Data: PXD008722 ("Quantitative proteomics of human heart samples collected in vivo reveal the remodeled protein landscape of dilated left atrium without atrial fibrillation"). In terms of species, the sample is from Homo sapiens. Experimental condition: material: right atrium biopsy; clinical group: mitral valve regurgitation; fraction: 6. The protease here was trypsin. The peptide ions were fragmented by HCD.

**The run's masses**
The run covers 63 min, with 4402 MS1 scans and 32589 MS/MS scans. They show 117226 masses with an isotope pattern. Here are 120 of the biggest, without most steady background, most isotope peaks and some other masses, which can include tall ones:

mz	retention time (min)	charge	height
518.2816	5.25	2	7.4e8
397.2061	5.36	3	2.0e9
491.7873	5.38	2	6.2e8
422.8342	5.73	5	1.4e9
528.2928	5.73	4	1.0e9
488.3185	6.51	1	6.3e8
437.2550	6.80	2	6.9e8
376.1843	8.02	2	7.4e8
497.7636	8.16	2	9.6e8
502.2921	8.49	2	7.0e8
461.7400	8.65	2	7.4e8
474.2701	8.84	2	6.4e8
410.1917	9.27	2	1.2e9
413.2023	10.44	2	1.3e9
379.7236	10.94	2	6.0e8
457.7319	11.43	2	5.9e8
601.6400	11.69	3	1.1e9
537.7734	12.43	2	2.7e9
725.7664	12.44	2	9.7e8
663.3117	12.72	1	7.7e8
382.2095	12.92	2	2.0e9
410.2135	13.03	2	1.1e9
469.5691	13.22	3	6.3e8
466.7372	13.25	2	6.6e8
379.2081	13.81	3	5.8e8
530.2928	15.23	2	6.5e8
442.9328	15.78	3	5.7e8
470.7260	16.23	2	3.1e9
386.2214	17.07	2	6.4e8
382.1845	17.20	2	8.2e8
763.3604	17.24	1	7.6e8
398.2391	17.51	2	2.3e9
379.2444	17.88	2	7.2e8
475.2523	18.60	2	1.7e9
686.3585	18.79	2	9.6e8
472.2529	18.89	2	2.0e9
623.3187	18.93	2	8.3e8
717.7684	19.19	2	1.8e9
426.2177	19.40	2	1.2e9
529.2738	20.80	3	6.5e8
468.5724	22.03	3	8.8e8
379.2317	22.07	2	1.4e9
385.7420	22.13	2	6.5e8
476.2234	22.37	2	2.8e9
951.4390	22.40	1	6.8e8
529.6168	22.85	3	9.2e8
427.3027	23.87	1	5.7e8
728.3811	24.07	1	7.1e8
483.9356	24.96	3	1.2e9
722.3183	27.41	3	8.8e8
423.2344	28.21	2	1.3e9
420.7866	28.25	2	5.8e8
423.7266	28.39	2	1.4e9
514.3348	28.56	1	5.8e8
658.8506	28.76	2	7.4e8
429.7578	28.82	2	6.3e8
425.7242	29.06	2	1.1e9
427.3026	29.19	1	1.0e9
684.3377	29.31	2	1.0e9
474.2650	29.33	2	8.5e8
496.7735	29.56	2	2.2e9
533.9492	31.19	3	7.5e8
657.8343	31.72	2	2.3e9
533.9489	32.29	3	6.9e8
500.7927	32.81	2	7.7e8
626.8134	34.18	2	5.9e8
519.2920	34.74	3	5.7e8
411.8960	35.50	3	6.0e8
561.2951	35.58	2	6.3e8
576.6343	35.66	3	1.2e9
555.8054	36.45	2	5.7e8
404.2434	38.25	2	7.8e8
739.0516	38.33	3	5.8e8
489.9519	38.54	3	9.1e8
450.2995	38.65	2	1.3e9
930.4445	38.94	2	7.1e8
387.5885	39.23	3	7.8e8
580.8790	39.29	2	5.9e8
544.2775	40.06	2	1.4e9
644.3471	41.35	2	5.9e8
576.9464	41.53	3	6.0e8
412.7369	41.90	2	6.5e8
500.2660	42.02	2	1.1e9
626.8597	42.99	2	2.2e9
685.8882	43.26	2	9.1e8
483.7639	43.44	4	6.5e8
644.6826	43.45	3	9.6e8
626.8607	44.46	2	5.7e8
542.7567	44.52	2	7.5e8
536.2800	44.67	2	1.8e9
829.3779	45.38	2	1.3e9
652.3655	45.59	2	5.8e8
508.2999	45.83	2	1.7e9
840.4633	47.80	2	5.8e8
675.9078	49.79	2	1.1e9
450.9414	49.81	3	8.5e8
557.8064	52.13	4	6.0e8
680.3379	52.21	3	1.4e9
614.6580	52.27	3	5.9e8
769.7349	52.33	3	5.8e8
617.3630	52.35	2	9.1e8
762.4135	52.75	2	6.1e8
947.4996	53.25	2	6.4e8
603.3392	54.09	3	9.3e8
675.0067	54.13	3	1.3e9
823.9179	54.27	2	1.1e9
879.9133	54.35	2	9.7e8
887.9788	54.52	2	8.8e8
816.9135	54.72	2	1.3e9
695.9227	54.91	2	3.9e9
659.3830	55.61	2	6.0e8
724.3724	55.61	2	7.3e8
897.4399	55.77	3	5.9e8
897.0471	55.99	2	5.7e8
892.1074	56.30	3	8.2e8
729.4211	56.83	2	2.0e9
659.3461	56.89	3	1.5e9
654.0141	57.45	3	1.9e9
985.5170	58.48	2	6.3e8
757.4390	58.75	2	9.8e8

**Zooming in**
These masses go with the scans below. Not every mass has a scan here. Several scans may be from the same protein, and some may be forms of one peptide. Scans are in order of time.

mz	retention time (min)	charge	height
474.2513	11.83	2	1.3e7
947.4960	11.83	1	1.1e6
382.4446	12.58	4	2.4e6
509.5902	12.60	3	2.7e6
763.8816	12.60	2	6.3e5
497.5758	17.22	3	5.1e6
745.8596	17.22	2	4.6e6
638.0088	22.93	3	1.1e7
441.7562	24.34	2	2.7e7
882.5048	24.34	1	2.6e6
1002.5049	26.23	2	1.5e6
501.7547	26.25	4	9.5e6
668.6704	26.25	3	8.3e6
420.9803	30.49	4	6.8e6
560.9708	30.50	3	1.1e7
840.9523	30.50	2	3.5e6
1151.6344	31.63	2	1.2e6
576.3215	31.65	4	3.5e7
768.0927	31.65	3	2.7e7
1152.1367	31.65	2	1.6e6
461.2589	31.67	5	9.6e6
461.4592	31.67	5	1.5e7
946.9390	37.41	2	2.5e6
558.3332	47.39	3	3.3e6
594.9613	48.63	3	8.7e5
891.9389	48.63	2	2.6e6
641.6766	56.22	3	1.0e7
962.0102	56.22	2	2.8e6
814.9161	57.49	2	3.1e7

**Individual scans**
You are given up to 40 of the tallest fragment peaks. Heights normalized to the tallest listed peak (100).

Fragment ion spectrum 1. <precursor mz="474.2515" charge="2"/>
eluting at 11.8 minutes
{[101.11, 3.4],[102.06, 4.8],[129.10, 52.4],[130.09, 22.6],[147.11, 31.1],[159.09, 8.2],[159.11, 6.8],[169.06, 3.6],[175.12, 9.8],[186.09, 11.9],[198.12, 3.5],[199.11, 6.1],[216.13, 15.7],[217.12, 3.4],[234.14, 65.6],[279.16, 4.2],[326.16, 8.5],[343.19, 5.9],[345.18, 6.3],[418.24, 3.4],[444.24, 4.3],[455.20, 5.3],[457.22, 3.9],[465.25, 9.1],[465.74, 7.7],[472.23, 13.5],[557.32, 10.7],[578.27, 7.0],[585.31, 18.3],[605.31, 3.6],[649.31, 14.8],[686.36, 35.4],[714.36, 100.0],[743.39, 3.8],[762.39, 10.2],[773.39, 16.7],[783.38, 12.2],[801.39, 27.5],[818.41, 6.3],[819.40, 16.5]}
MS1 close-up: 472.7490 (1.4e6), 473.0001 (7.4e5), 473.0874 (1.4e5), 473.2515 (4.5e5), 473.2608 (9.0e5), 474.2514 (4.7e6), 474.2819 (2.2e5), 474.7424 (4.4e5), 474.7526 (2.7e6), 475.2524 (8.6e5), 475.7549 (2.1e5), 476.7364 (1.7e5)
Sequence: WREIESK, almost certain, 99%
Protein: Dystrophin (DMD, P11532)
Identified fragments: imm K 101.11 | imm E 102.06 | y1-H2O 129.10 | y1-NH3 130.09 | y1 147.11 | imm W 159.09 | y2-H2O 216.13 | y2-NH3 217.12 | y2 234.14 | b2-NH3 326.16 | b2 343.19 | y3-H2O 345.18 | a3 444.24 | b3-NH3 455.20 | precursor-H2O^2 465.25 | precursor-NH3^2 465.74 | b3 472.23 | a4 557.32 | b4 585.31 | y5 605.31 | a5 686.36 | b5 714.36 | a6 773.39 | b6-H2O 783.38 | b6 801.39

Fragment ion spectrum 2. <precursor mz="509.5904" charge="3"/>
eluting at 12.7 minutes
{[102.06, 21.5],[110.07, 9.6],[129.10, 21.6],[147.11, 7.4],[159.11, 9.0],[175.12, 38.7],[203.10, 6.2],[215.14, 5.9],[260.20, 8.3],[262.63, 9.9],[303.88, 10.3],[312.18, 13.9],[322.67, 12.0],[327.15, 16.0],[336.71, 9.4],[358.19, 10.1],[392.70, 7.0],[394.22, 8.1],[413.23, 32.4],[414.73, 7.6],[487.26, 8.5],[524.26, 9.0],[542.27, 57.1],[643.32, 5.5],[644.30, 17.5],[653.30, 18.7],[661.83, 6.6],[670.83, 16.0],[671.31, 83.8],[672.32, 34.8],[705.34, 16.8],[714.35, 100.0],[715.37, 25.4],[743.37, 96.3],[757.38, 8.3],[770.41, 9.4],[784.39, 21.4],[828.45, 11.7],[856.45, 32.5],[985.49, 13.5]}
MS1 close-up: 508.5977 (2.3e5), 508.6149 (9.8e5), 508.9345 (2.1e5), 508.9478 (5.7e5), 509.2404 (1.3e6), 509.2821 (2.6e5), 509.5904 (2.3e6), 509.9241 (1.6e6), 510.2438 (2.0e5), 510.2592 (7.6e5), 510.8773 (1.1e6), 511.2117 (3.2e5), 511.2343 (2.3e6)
Sequence: VSEREAALEETHR, almost certain, 99%
Protein: Dystrophin (DMD, P11532)
Identified fragments: imm E 102.06 | imm H 110.07 | a2 159.11 | y1 175.12 | y4-H2O^2 262.63 | y2 312.18 | y5-H2O^2 327.15 | y6^2 392.70 | y3 413.23 | y4-H2O 524.26 | y4 542.27 | y5-H2O 653.30 | y11-H2O^2 661.83 | y11^2 670.83 | y5 671.31 | y12-H2O^2 705.34 | y12^2 714.35 | a7 715.37 | b7 743.37 | y6 784.39 | a8 828.45 | b8 856.45 | b9 985.49

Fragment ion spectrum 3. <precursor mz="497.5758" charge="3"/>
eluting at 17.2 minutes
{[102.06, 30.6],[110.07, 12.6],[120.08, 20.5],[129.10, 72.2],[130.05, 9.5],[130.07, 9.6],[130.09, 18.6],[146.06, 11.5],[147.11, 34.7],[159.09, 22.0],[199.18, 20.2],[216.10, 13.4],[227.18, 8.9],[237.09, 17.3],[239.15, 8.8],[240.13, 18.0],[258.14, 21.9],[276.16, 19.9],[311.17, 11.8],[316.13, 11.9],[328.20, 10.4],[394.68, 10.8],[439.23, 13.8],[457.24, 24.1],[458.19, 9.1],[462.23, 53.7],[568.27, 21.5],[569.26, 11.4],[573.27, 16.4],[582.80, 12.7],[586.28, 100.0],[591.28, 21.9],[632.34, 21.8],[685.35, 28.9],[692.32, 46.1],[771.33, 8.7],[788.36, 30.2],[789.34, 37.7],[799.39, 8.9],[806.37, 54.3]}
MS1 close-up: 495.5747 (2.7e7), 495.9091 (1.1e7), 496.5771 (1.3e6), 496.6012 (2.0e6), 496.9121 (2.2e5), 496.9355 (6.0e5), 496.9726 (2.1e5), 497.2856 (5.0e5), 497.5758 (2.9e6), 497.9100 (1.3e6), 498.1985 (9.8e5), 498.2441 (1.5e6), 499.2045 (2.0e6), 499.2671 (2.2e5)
Sequence: KQAEEVNTEWEK, almost certain, 99%
Protein: Dystrophin (DMD, P11532)
Identified fragments: imm E 102.06 | b2-H2O^2 120.08 | y1-H2O 129.10 | y1-NH3 130.09 | y1 147.11 | imm W 159.09 | int(NT) 216.10 | b2-H2O 239.15 | b2-NH3 240.13 | y2-H2O 258.14 | y2 276.16 | b3-NH3 311.17 | int(EW) 316.13 | b3 328.20 | y6-H2O^2 394.68 | b4-H2O 439.23 | b4 457.24 | int(QAEE) 458.19 | y3 462.23 | b5-H2O 568.27 | b5-NH3 569.26 | y4-H2O 573.27 | b5 586.28 | y4 591.28 | b6 685.35 | y5 692.32 | y6-H2O 788.36 | y6-NH3 789.34 | b7 799.39 | y6 806.37

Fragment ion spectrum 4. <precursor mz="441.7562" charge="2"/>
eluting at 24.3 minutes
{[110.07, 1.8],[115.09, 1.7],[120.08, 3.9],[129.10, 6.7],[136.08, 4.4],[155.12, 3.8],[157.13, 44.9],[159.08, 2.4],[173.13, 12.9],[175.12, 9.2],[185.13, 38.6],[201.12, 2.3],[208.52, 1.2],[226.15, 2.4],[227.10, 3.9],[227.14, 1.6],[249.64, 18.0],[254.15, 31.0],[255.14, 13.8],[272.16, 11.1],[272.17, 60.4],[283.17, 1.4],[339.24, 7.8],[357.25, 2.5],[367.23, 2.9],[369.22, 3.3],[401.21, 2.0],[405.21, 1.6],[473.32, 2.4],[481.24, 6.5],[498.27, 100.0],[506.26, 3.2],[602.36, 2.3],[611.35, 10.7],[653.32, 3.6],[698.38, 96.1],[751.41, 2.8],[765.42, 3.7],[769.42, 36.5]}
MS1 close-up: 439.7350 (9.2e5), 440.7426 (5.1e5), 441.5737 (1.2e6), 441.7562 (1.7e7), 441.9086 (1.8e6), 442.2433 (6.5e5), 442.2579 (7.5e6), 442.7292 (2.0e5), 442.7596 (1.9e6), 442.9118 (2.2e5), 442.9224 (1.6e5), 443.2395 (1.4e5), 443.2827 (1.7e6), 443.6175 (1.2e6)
Sequence: LASLPEPR, almost certain, 99%
Protein: Dystrophin (DMD, P11532)
Identified fragments: a2 157.13 | int(AS) 159.08 | int(SL-CO) 173.13 | y1 175.12 | b2 185.13 | int(SL) 201.12 | int(PE) 227.10 | y4^2 249.64 | b3-H2O 254.15 | y2-NH3 255.14 | b3 272.16 | y2 272.17 | b4-H2O 367.23 | y3 401.21 | y4-NH3 481.24 | y4 498.27 | y6 698.38 | y7-H2O 751.41 | y7 769.42

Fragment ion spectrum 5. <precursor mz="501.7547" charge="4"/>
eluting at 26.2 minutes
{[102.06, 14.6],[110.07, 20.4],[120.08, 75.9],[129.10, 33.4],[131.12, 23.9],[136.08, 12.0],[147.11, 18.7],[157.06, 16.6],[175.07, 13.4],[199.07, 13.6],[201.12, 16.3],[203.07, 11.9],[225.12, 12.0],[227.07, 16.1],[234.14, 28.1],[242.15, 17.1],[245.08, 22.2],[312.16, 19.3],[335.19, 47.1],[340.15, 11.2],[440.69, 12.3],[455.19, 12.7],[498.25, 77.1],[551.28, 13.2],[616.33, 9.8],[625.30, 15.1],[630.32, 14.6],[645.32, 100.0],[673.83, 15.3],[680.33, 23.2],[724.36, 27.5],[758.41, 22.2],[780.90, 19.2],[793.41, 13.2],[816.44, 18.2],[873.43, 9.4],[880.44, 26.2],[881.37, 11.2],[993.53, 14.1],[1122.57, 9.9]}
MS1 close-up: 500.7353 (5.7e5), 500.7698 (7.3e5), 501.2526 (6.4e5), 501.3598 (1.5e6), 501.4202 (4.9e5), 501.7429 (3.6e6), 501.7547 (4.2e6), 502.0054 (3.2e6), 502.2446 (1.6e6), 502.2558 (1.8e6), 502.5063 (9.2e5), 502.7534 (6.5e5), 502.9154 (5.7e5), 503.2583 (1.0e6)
Sequence: IQSDLTSHEISLEEM(+15.99)KK, almost certain, 99%
Protein: Dystrophin (DMD, P11532)
Identified fragments: imm E 102.06 | imm H 110.07 | y1-H2O 129.10 | y1 147.11 | b2-NH3 225.12 | b2 242.15 | b3-NH3 312.16 | int(TSHE) 455.19 | y4 551.28 | y5-CH4SO 616.33 | y10^2 630.32 | y11^2 673.83 | y5 680.33 | y12^2 724.36 | y13^2 780.90 | y6 793.41 | y7-CH4SO 816.44 | y7 880.44 | y8 993.53 | y9 1122.57
Probably mixed in: EDIFYTSK (2+, m/z 501.74): y2 234.14 | b2 245.08 | y3 335.19 | y4 498.25 | y5 645.32 | y6 758.41 | y7 873.43

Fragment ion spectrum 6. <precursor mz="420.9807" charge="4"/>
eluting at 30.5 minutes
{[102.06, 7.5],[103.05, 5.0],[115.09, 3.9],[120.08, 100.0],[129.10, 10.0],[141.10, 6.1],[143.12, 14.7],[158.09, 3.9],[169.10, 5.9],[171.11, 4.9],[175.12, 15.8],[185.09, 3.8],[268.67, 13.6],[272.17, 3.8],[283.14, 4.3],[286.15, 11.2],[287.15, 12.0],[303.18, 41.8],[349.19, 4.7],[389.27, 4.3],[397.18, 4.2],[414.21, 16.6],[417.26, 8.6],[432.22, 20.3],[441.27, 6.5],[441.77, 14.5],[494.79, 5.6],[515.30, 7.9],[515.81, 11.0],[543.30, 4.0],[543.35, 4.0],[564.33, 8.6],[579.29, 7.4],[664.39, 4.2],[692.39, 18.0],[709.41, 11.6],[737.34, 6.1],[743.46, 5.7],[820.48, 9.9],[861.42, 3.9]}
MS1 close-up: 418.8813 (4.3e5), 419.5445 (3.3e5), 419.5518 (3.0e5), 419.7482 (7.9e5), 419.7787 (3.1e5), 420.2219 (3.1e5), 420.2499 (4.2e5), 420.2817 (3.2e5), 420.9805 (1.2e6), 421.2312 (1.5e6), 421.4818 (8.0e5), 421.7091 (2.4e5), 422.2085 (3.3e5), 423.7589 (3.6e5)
Sequence: FRLFQKPANFEQR, almost certain, 99%
Protein: Dystrophin (DMD, P11532)
Identified fragments: imm E 102.06 | imm F 120.08 | int(PA-CO) 141.10 | y1-NH3 158.09 | int(PA) 169.10 | y1 175.12 | int(PAN) 283.14 | y2-NH3 286.15 | b2-NH3 287.15 | y2 303.18 | a3 389.27 | y3-H2O 414.21 | b3 417.26 | y3 432.22 | b8^2 494.79 | b9-NH3^2 543.30 | b4 564.33 | y4 579.29 | a5 664.39 | b5 692.39 | b6 820.48 | y7 861.42

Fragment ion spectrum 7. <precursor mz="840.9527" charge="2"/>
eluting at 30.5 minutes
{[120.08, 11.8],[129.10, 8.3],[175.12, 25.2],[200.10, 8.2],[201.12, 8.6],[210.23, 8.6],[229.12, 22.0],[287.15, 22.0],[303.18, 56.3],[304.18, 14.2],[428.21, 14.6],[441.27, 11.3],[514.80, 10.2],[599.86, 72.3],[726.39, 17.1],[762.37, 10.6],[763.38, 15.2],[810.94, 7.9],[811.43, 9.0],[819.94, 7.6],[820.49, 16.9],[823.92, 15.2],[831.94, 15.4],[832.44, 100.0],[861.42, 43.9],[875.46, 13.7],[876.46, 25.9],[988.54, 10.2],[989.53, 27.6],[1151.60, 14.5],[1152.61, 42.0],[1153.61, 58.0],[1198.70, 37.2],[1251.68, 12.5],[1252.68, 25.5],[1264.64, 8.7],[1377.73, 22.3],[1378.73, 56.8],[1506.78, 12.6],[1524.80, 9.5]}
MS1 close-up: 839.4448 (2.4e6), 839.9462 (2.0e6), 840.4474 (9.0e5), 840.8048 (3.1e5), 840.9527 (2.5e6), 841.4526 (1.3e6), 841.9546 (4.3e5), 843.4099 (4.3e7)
The same neutral mass as scan 6, in a different charge state and at about the same time. Recurring here: scan 6's b6, y1, y2 and y7.
Sequence: FRLFQKPANFEQR, almost certain, 99%
Protein: Dystrophin (DMD, P11532)
Identified fragments: imm F 120.08 | y1 175.12 | b2-NH3 287.15 | y2 303.18 | b2 304.18 | b6 820.49 | precursor-H2O^2 831.94 | precursor-NH3^2 832.44 | y7 861.42 | y10 1264.64 | y11 1377.73 | b11 1378.73 | b12 1506.78
Probably mixed in: VEAQVYILSKEEGGR (2+, m/z 839.44): b2 229.12 | b4 428.21 | y7 762.37 | y8 875.46 | y9 988.54 | y10 1151.60

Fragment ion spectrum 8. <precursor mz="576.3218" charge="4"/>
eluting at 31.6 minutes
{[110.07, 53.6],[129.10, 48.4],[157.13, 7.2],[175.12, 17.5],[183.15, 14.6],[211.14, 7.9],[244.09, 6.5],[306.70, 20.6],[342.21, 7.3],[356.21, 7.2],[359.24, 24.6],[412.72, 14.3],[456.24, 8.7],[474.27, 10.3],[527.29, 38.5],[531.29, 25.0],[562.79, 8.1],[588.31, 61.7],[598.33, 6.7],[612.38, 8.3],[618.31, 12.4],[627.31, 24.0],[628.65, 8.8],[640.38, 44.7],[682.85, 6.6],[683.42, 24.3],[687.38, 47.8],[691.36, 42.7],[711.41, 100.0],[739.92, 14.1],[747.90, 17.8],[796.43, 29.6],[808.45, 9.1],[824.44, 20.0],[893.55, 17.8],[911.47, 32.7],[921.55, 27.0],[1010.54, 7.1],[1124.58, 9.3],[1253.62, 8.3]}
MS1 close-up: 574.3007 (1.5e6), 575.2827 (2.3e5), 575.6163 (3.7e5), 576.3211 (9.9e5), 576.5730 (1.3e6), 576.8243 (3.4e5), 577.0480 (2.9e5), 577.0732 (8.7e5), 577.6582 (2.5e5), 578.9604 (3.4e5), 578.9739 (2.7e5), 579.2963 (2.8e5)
Sequence: ALRGEIAPLKENVSHVNDLAR, almost certain, 99%
Protein: Dystrophin (DMD, P11532)
Identified fragments: imm H 110.07 | a2 157.13 | y1 175.12 | int(PL-CO) 183.15 | int(PL) 211.14 | int(EN) 244.09 | y3-NH3 342.21 | b7^2 356.21 | y3 359.24 | y7^2 412.72 | y8^2 456.24 | y4 474.27 | b5 527.29 | y14^3 531.29 | y10^2 562.79 | y5 588.31 | a6 612.38 | y11-H2O^2 618.31 | y11^2 627.31 | b6 640.38 | y12-NH3^2 682.85 | a7 683.42 | y6 687.38 | y12^2 691.36 | b7 711.41 | b14^2 739.92 | y13^2 747.90 | y14^2 796.43 | y7 824.44 | a9 893.55 | y8 911.47 | b9 921.55 | y9 1010.54 | y10 1124.58 | y11 1253.62

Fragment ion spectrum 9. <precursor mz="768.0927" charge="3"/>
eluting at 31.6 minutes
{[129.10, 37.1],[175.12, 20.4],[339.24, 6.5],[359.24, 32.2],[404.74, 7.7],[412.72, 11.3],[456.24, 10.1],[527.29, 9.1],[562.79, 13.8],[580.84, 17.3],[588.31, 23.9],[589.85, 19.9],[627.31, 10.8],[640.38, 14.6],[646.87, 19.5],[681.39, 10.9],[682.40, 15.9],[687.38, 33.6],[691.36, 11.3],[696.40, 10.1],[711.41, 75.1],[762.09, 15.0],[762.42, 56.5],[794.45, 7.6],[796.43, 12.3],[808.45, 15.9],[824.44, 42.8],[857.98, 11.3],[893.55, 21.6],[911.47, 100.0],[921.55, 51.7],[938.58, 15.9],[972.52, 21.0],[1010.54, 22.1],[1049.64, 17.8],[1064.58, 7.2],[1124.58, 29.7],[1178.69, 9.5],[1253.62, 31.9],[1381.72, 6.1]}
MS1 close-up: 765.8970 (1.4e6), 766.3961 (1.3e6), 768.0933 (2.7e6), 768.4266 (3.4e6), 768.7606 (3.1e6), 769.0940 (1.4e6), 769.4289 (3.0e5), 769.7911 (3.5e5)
Same neutral mass as scan 8, in a different charge state and at about the same time. Shared peaks include that scan's y8^2, y9, y10, y10^2, y11, y11^2, y12^2 and y14^2.
Sequence: ALRGEIAPLKENVSHVNDLAR, almost certain, 99%
Protein: Dystrophin (DMD, P11532)
Identified fragments: y1 175.12 | int(PLK) 339.24 | y3 359.24 | b8^2 404.74 | y7^2 412.72 | y8^2 456.24 | b5 527.29 | y10^2 562.79 | b11-H2O^2 580.84 | y5 588.31 | b11^2 589.85 | y11^2 627.31 | b6 640.38 | b12^2 646.87 | int(PLKENV) 681.39 | y6 687.38 | y12^2 691.36 | b13^2 696.40 | b7 711.41 | precursor-H2O^3 762.09 | precursor-NH3^3 762.42 | y14^2 796.43 | b15^2 808.45 | y7 824.44 | b16^2 857.98 | a9 893.55 | y8 911.47 | b9 921.55 | b18^2 972.52 | y9 1010.54 | b10 1049.64 | b20^2 1064.58 | y10 1124.58 | b11 1178.69 | y11 1253.62 | y12 1381.72

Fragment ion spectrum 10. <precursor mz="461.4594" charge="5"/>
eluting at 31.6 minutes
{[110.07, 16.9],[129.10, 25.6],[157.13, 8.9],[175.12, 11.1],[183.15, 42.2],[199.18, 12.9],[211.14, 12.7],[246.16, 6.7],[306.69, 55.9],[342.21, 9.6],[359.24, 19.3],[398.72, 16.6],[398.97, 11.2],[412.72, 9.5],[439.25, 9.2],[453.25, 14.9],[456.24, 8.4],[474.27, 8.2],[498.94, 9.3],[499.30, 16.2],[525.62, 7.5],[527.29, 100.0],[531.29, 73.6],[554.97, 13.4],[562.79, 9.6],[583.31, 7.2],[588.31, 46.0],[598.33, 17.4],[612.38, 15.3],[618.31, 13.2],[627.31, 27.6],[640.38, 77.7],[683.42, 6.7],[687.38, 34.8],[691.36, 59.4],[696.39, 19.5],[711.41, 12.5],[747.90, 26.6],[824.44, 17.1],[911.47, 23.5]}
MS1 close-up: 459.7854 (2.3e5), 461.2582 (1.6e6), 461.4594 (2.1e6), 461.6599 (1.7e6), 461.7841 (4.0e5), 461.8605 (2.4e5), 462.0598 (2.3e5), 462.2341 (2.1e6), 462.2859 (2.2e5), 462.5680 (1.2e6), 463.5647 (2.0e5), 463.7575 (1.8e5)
Sequence: ALRGEIAPLKENVSHVNDLAR with an M+1 precursor, almost certain, 99%
Protein: Dystrophin (DMD, P11532)
Identified fragments: imm H 110.07 | a2 157.13 | y1 175.12 | int(PL-CO) 183.15 | int(PL) 211.14 | y2 246.16 | y3-NH3 342.21 | y3 359.24 | y7^2 412.72 | y8^2 456.24 | y4 474.27 | y13^3 498.94 | b5 527.29 | y14^3 531.29 | y15^3 554.97 | y10^2 562.79 | y5 588.31 | a6 612.38 | y11-H2O^2 618.31 | y11^2 627.31 | b6 640.38 | a7 683.42 | y6 687.38 | y12^2 691.36 | b7 711.41 | y13^2 747.90 | y7 824.44 | y8 911.47

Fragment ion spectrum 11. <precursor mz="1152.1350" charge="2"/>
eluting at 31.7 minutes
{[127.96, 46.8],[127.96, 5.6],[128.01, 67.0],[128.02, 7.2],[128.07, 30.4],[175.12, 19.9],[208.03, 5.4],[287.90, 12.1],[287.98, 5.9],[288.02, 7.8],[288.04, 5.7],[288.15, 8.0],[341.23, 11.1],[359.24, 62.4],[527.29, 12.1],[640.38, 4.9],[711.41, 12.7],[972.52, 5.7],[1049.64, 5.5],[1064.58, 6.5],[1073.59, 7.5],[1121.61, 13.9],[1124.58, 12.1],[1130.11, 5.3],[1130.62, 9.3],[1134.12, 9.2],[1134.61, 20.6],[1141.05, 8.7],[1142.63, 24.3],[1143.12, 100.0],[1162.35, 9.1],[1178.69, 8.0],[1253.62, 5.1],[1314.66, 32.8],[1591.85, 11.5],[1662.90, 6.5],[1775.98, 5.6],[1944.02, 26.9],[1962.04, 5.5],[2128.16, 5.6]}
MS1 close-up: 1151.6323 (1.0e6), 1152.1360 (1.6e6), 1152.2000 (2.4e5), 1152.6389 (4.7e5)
Sequence: ALRGEIAPLKENVSHVNDLAR with an M+1 precursor, highly likely, 90%
Protein: Dystrophin (DMD, P11532)
Identified fragments: y1 175.12 | b3 341.23 | y3 359.24 | b5 527.29 | b6 640.38 | b7 711.41 | b18^2 972.52 | b10 1049.64 | b20^2 1064.58 | y10 1124.58 | precursor-H2O^2 1142.63 | precursor-NH3^2 1143.12 | b11 1178.69 | y11 1253.62 | y14 1591.85 | y15 1662.90 | y16 1775.98 | b18 1944.02 | y18 1962.04 | b20 2128.16

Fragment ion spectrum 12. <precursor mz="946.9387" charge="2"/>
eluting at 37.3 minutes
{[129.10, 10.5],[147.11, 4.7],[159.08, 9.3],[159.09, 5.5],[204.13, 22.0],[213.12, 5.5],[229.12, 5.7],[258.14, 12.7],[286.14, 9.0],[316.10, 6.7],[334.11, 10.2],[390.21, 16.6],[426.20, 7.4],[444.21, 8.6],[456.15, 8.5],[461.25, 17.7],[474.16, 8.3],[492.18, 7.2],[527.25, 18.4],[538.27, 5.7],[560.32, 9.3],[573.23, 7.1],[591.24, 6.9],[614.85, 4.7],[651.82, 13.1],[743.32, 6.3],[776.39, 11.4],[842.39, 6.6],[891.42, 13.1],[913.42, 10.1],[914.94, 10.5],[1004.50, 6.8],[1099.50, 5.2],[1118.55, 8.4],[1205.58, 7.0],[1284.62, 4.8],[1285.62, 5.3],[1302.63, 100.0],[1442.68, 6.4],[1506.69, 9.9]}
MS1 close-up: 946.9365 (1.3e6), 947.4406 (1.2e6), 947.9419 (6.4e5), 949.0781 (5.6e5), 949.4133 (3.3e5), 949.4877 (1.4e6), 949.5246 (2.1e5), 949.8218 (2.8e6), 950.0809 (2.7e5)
Sequence: SAVEGM(+15.99)PSNLDSEVAWGK, almost certain, 99%
Protein: Dystrophin (DMD, P11532)
Identified fragments: y1-H2O 129.10 | y1 147.11 | b2 159.08 | imm W 159.09 | y2 204.13 | int(VE) 229.12 | b3 258.14 | int(VEG) 286.14 | int(EGM(+15.99)-H2O) 316.10 | int(EGM(+15.99)) 334.11 | y3 390.21 | b5-H2O 426.20 | b5 444.21 | y4 461.25 | b6-CH4SO 527.25 | y5 560.32 | b6-H2O 573.23 | b6 591.24 | y12^2 651.82 | y7 776.39 | y8 891.42 | precursor-CH4SO^2 914.94 | y9 1004.50 | y10 1118.55 | y11 1205.58 | y12-H2O 1284.62 | y12-H2O isotope 1285.62 | y12 1302.63 | y14-CH4SO 1442.68 | y14 1506.69

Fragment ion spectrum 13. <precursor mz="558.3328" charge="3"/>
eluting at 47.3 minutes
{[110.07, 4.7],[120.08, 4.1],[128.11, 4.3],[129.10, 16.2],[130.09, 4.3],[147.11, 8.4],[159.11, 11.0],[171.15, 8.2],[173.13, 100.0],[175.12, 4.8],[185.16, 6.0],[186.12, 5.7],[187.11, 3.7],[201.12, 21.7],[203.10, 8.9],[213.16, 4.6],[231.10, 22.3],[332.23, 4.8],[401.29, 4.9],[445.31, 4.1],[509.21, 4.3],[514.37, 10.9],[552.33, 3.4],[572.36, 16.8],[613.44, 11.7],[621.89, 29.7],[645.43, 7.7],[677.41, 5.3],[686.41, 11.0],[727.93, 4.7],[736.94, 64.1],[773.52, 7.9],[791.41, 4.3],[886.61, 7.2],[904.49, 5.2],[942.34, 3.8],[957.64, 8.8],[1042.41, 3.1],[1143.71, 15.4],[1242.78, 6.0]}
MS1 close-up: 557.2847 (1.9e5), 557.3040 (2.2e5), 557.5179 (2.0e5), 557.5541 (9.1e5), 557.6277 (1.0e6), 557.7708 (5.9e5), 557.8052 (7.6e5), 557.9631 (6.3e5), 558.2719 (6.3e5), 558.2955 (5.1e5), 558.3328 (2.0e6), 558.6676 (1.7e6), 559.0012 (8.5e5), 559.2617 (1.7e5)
Sequence: SITEVGEALKTVLGKK, almost certain, 99%
Protein: Dystrophin (DMD, P11532)
Identified fragments: y1-H2O 129.10 | y1-NH3 130.09 | y1 147.11 | a2 173.13 | int(VL-CO) 185.16 | int(GK) 186.12 | b2 201.12 | int(TE-CO) 203.10 | int(VL) 213.16 | int(TE) 231.10 | y3 332.23 | y4 445.31 | precursor-H2O^3 552.33 | y11^2 572.36 | y12^2 621.89 | y6 645.43 | y13-H2O^2 677.41 | y13^2 686.41 | y14-H2O^2 727.93 | y14^2 736.94 | y7 773.52 | y8 886.61 | y9 957.64 | y11 1143.71 | y12 1242.78

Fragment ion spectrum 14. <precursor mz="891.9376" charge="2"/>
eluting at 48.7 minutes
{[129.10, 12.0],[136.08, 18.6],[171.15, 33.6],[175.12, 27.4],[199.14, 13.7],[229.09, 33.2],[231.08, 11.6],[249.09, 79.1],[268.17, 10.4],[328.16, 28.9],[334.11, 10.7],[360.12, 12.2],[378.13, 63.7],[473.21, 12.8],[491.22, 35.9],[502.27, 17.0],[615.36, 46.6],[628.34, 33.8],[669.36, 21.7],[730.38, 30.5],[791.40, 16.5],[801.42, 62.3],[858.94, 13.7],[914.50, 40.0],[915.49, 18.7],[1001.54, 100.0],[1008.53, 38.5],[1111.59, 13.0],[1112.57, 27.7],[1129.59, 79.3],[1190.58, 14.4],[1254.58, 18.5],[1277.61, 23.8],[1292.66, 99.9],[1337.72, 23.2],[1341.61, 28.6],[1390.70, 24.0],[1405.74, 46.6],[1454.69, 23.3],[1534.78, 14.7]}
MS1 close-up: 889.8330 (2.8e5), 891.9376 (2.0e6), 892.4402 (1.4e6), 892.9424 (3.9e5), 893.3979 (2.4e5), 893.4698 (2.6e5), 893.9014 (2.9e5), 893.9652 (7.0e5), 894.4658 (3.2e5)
Sequence: M(+15.99)TELYQSLADLNNVR, almost certain, 99%
Protein: Dystrophin (DMD, P11532)
Identified fragments: imm Y 136.08 | y1 175.12 | int(NN) 229.09 | b2-H2O 231.08 | b2 249.09 | int(NNV) 328.16 | b3-H2O 360.12 | b3 378.13 | b4-H2O 473.21 | b4 491.22 | y4 502.27 | y5 615.36 | y6 730.38 | y7 801.42 | y8 914.50 | y9 1001.54 | y10-H2O 1111.59 | y10-NH3 1112.57 | y10 1129.59 | y11 1292.66 | y12 1405.74 | y13 1534.78

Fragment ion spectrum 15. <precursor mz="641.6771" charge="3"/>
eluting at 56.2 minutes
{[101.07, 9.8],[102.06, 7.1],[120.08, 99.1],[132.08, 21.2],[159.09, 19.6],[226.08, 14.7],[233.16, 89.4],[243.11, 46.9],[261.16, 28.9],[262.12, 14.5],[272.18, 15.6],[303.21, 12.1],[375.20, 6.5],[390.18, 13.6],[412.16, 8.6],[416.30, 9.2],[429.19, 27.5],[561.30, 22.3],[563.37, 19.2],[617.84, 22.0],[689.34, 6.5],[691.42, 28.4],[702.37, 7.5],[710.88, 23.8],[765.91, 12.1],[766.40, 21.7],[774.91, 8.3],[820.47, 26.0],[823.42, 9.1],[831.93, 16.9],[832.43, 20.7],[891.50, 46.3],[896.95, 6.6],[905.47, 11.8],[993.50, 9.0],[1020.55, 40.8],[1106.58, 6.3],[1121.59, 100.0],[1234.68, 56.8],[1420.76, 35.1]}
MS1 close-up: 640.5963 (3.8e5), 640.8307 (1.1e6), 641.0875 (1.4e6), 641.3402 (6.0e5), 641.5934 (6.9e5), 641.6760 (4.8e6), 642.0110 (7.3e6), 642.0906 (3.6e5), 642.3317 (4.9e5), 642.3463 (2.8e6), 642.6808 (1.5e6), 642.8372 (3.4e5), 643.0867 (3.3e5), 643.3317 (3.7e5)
Sequence: IFNQWLTEAEQFLRK, almost certain, 99%
Protein: Dystrophin (DMD, P11532)
Identified fragments: imm Q 101.07 | imm E 102.06 | imm F 120.08 | imm W 159.09 | a2 233.16 | int(NQ) 243.11 | b2 261.16 | int(FN) 262.12 | y2 303.21 | b3 375.20 | int(FNQ) 390.18 | y3 416.30 | int(NQW) 429.19 | y9^2 561.30 | y4 563.37 | y10^2 617.84 | b5 689.34 | y5 691.42 | y11-NH3^2 702.37 | y11^2 710.88 | y12-H2O^2 765.91 | y12-NH3^2 766.40 | y12^2 774.91 | y6 820.47 | y13-NH3^2 823.42 | y13^2 831.93 | y13^2 isotope 832.43 | y7 891.50 | y14-NH3^2 896.95 | y14^2 905.47 | y8 1020.55 | y9 1121.59 | y10 1234.68 | y11 1420.76

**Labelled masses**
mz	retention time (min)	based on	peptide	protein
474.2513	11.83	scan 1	WREIESK	DMD
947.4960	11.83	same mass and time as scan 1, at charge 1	WREIESK	DMD
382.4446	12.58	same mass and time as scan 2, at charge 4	VSEREAALEETHR	DMD
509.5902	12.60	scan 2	VSEREAALEETHR	DMD
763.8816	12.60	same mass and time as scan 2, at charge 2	VSEREAALEETHR	DMD
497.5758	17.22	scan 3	KQAEEVNTEWEK	DMD
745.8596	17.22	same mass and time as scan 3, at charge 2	KQAEEVNTEWEK	DMD
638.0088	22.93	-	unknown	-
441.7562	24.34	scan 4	LASLPEPR	DMD
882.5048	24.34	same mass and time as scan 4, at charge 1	LASLPEPR	DMD
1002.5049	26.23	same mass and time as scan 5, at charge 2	IQSDLTSHEISLEEM(+15.99)KK	DMD
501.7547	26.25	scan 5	IQSDLTSHEISLEEM(+15.99)KK	DMD
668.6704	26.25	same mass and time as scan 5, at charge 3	IQSDLTSHEISLEEM(+15.99)KK	DMD
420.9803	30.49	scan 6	FRLFQKPANFEQR	DMD
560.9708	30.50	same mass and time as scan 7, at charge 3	FRLFQKPANFEQR	DMD
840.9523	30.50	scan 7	FRLFQKPANFEQR	DMD
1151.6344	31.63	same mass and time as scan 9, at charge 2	ALRGEIAPLKENVSHVNDLAR	DMD
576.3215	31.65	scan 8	ALRGEIAPLKENVSHVNDLAR	DMD
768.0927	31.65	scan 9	ALRGEIAPLKENVSHVNDLAR	DMD
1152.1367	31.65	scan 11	ALRGEIAPLKENVSHVNDLAR with an M+1 precursor	DMD
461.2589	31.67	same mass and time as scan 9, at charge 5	ALRGEIAPLKENVSHVNDLAR	DMD
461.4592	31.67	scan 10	ALRGEIAPLKENVSHVNDLAR with an M+1 precursor	DMD
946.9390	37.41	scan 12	SAVEGM(+15.99)PSNLDSEVAWGK	DMD
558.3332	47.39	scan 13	SITEVGEALKTVLGKK	DMD
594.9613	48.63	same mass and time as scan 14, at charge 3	M(+15.99)TELYQSLADLNNVR	DMD
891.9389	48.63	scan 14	M(+15.99)TELYQSLADLNNVR	DMD
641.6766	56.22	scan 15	IFNQWLTEAEQFLRK	DMD
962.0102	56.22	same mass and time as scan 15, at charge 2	IFNQWLTEAEQFLRK	DMD
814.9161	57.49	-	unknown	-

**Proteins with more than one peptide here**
- Scans 1, 2, 3, 4, 5, 6, 7, 8, 9, 10, 11, 12, 13, 14 and 15: 11 peptides of Dystrophin (DMD, P11532). These scans cover residues 1413-1429, 1458-1470, 1598-1615, 1630-1645, 1900-1907, 1956-1962, 2115-2129, 2677-2689, 2906-2917, 2980-3000 and 3088-3102 of its 3685 residues.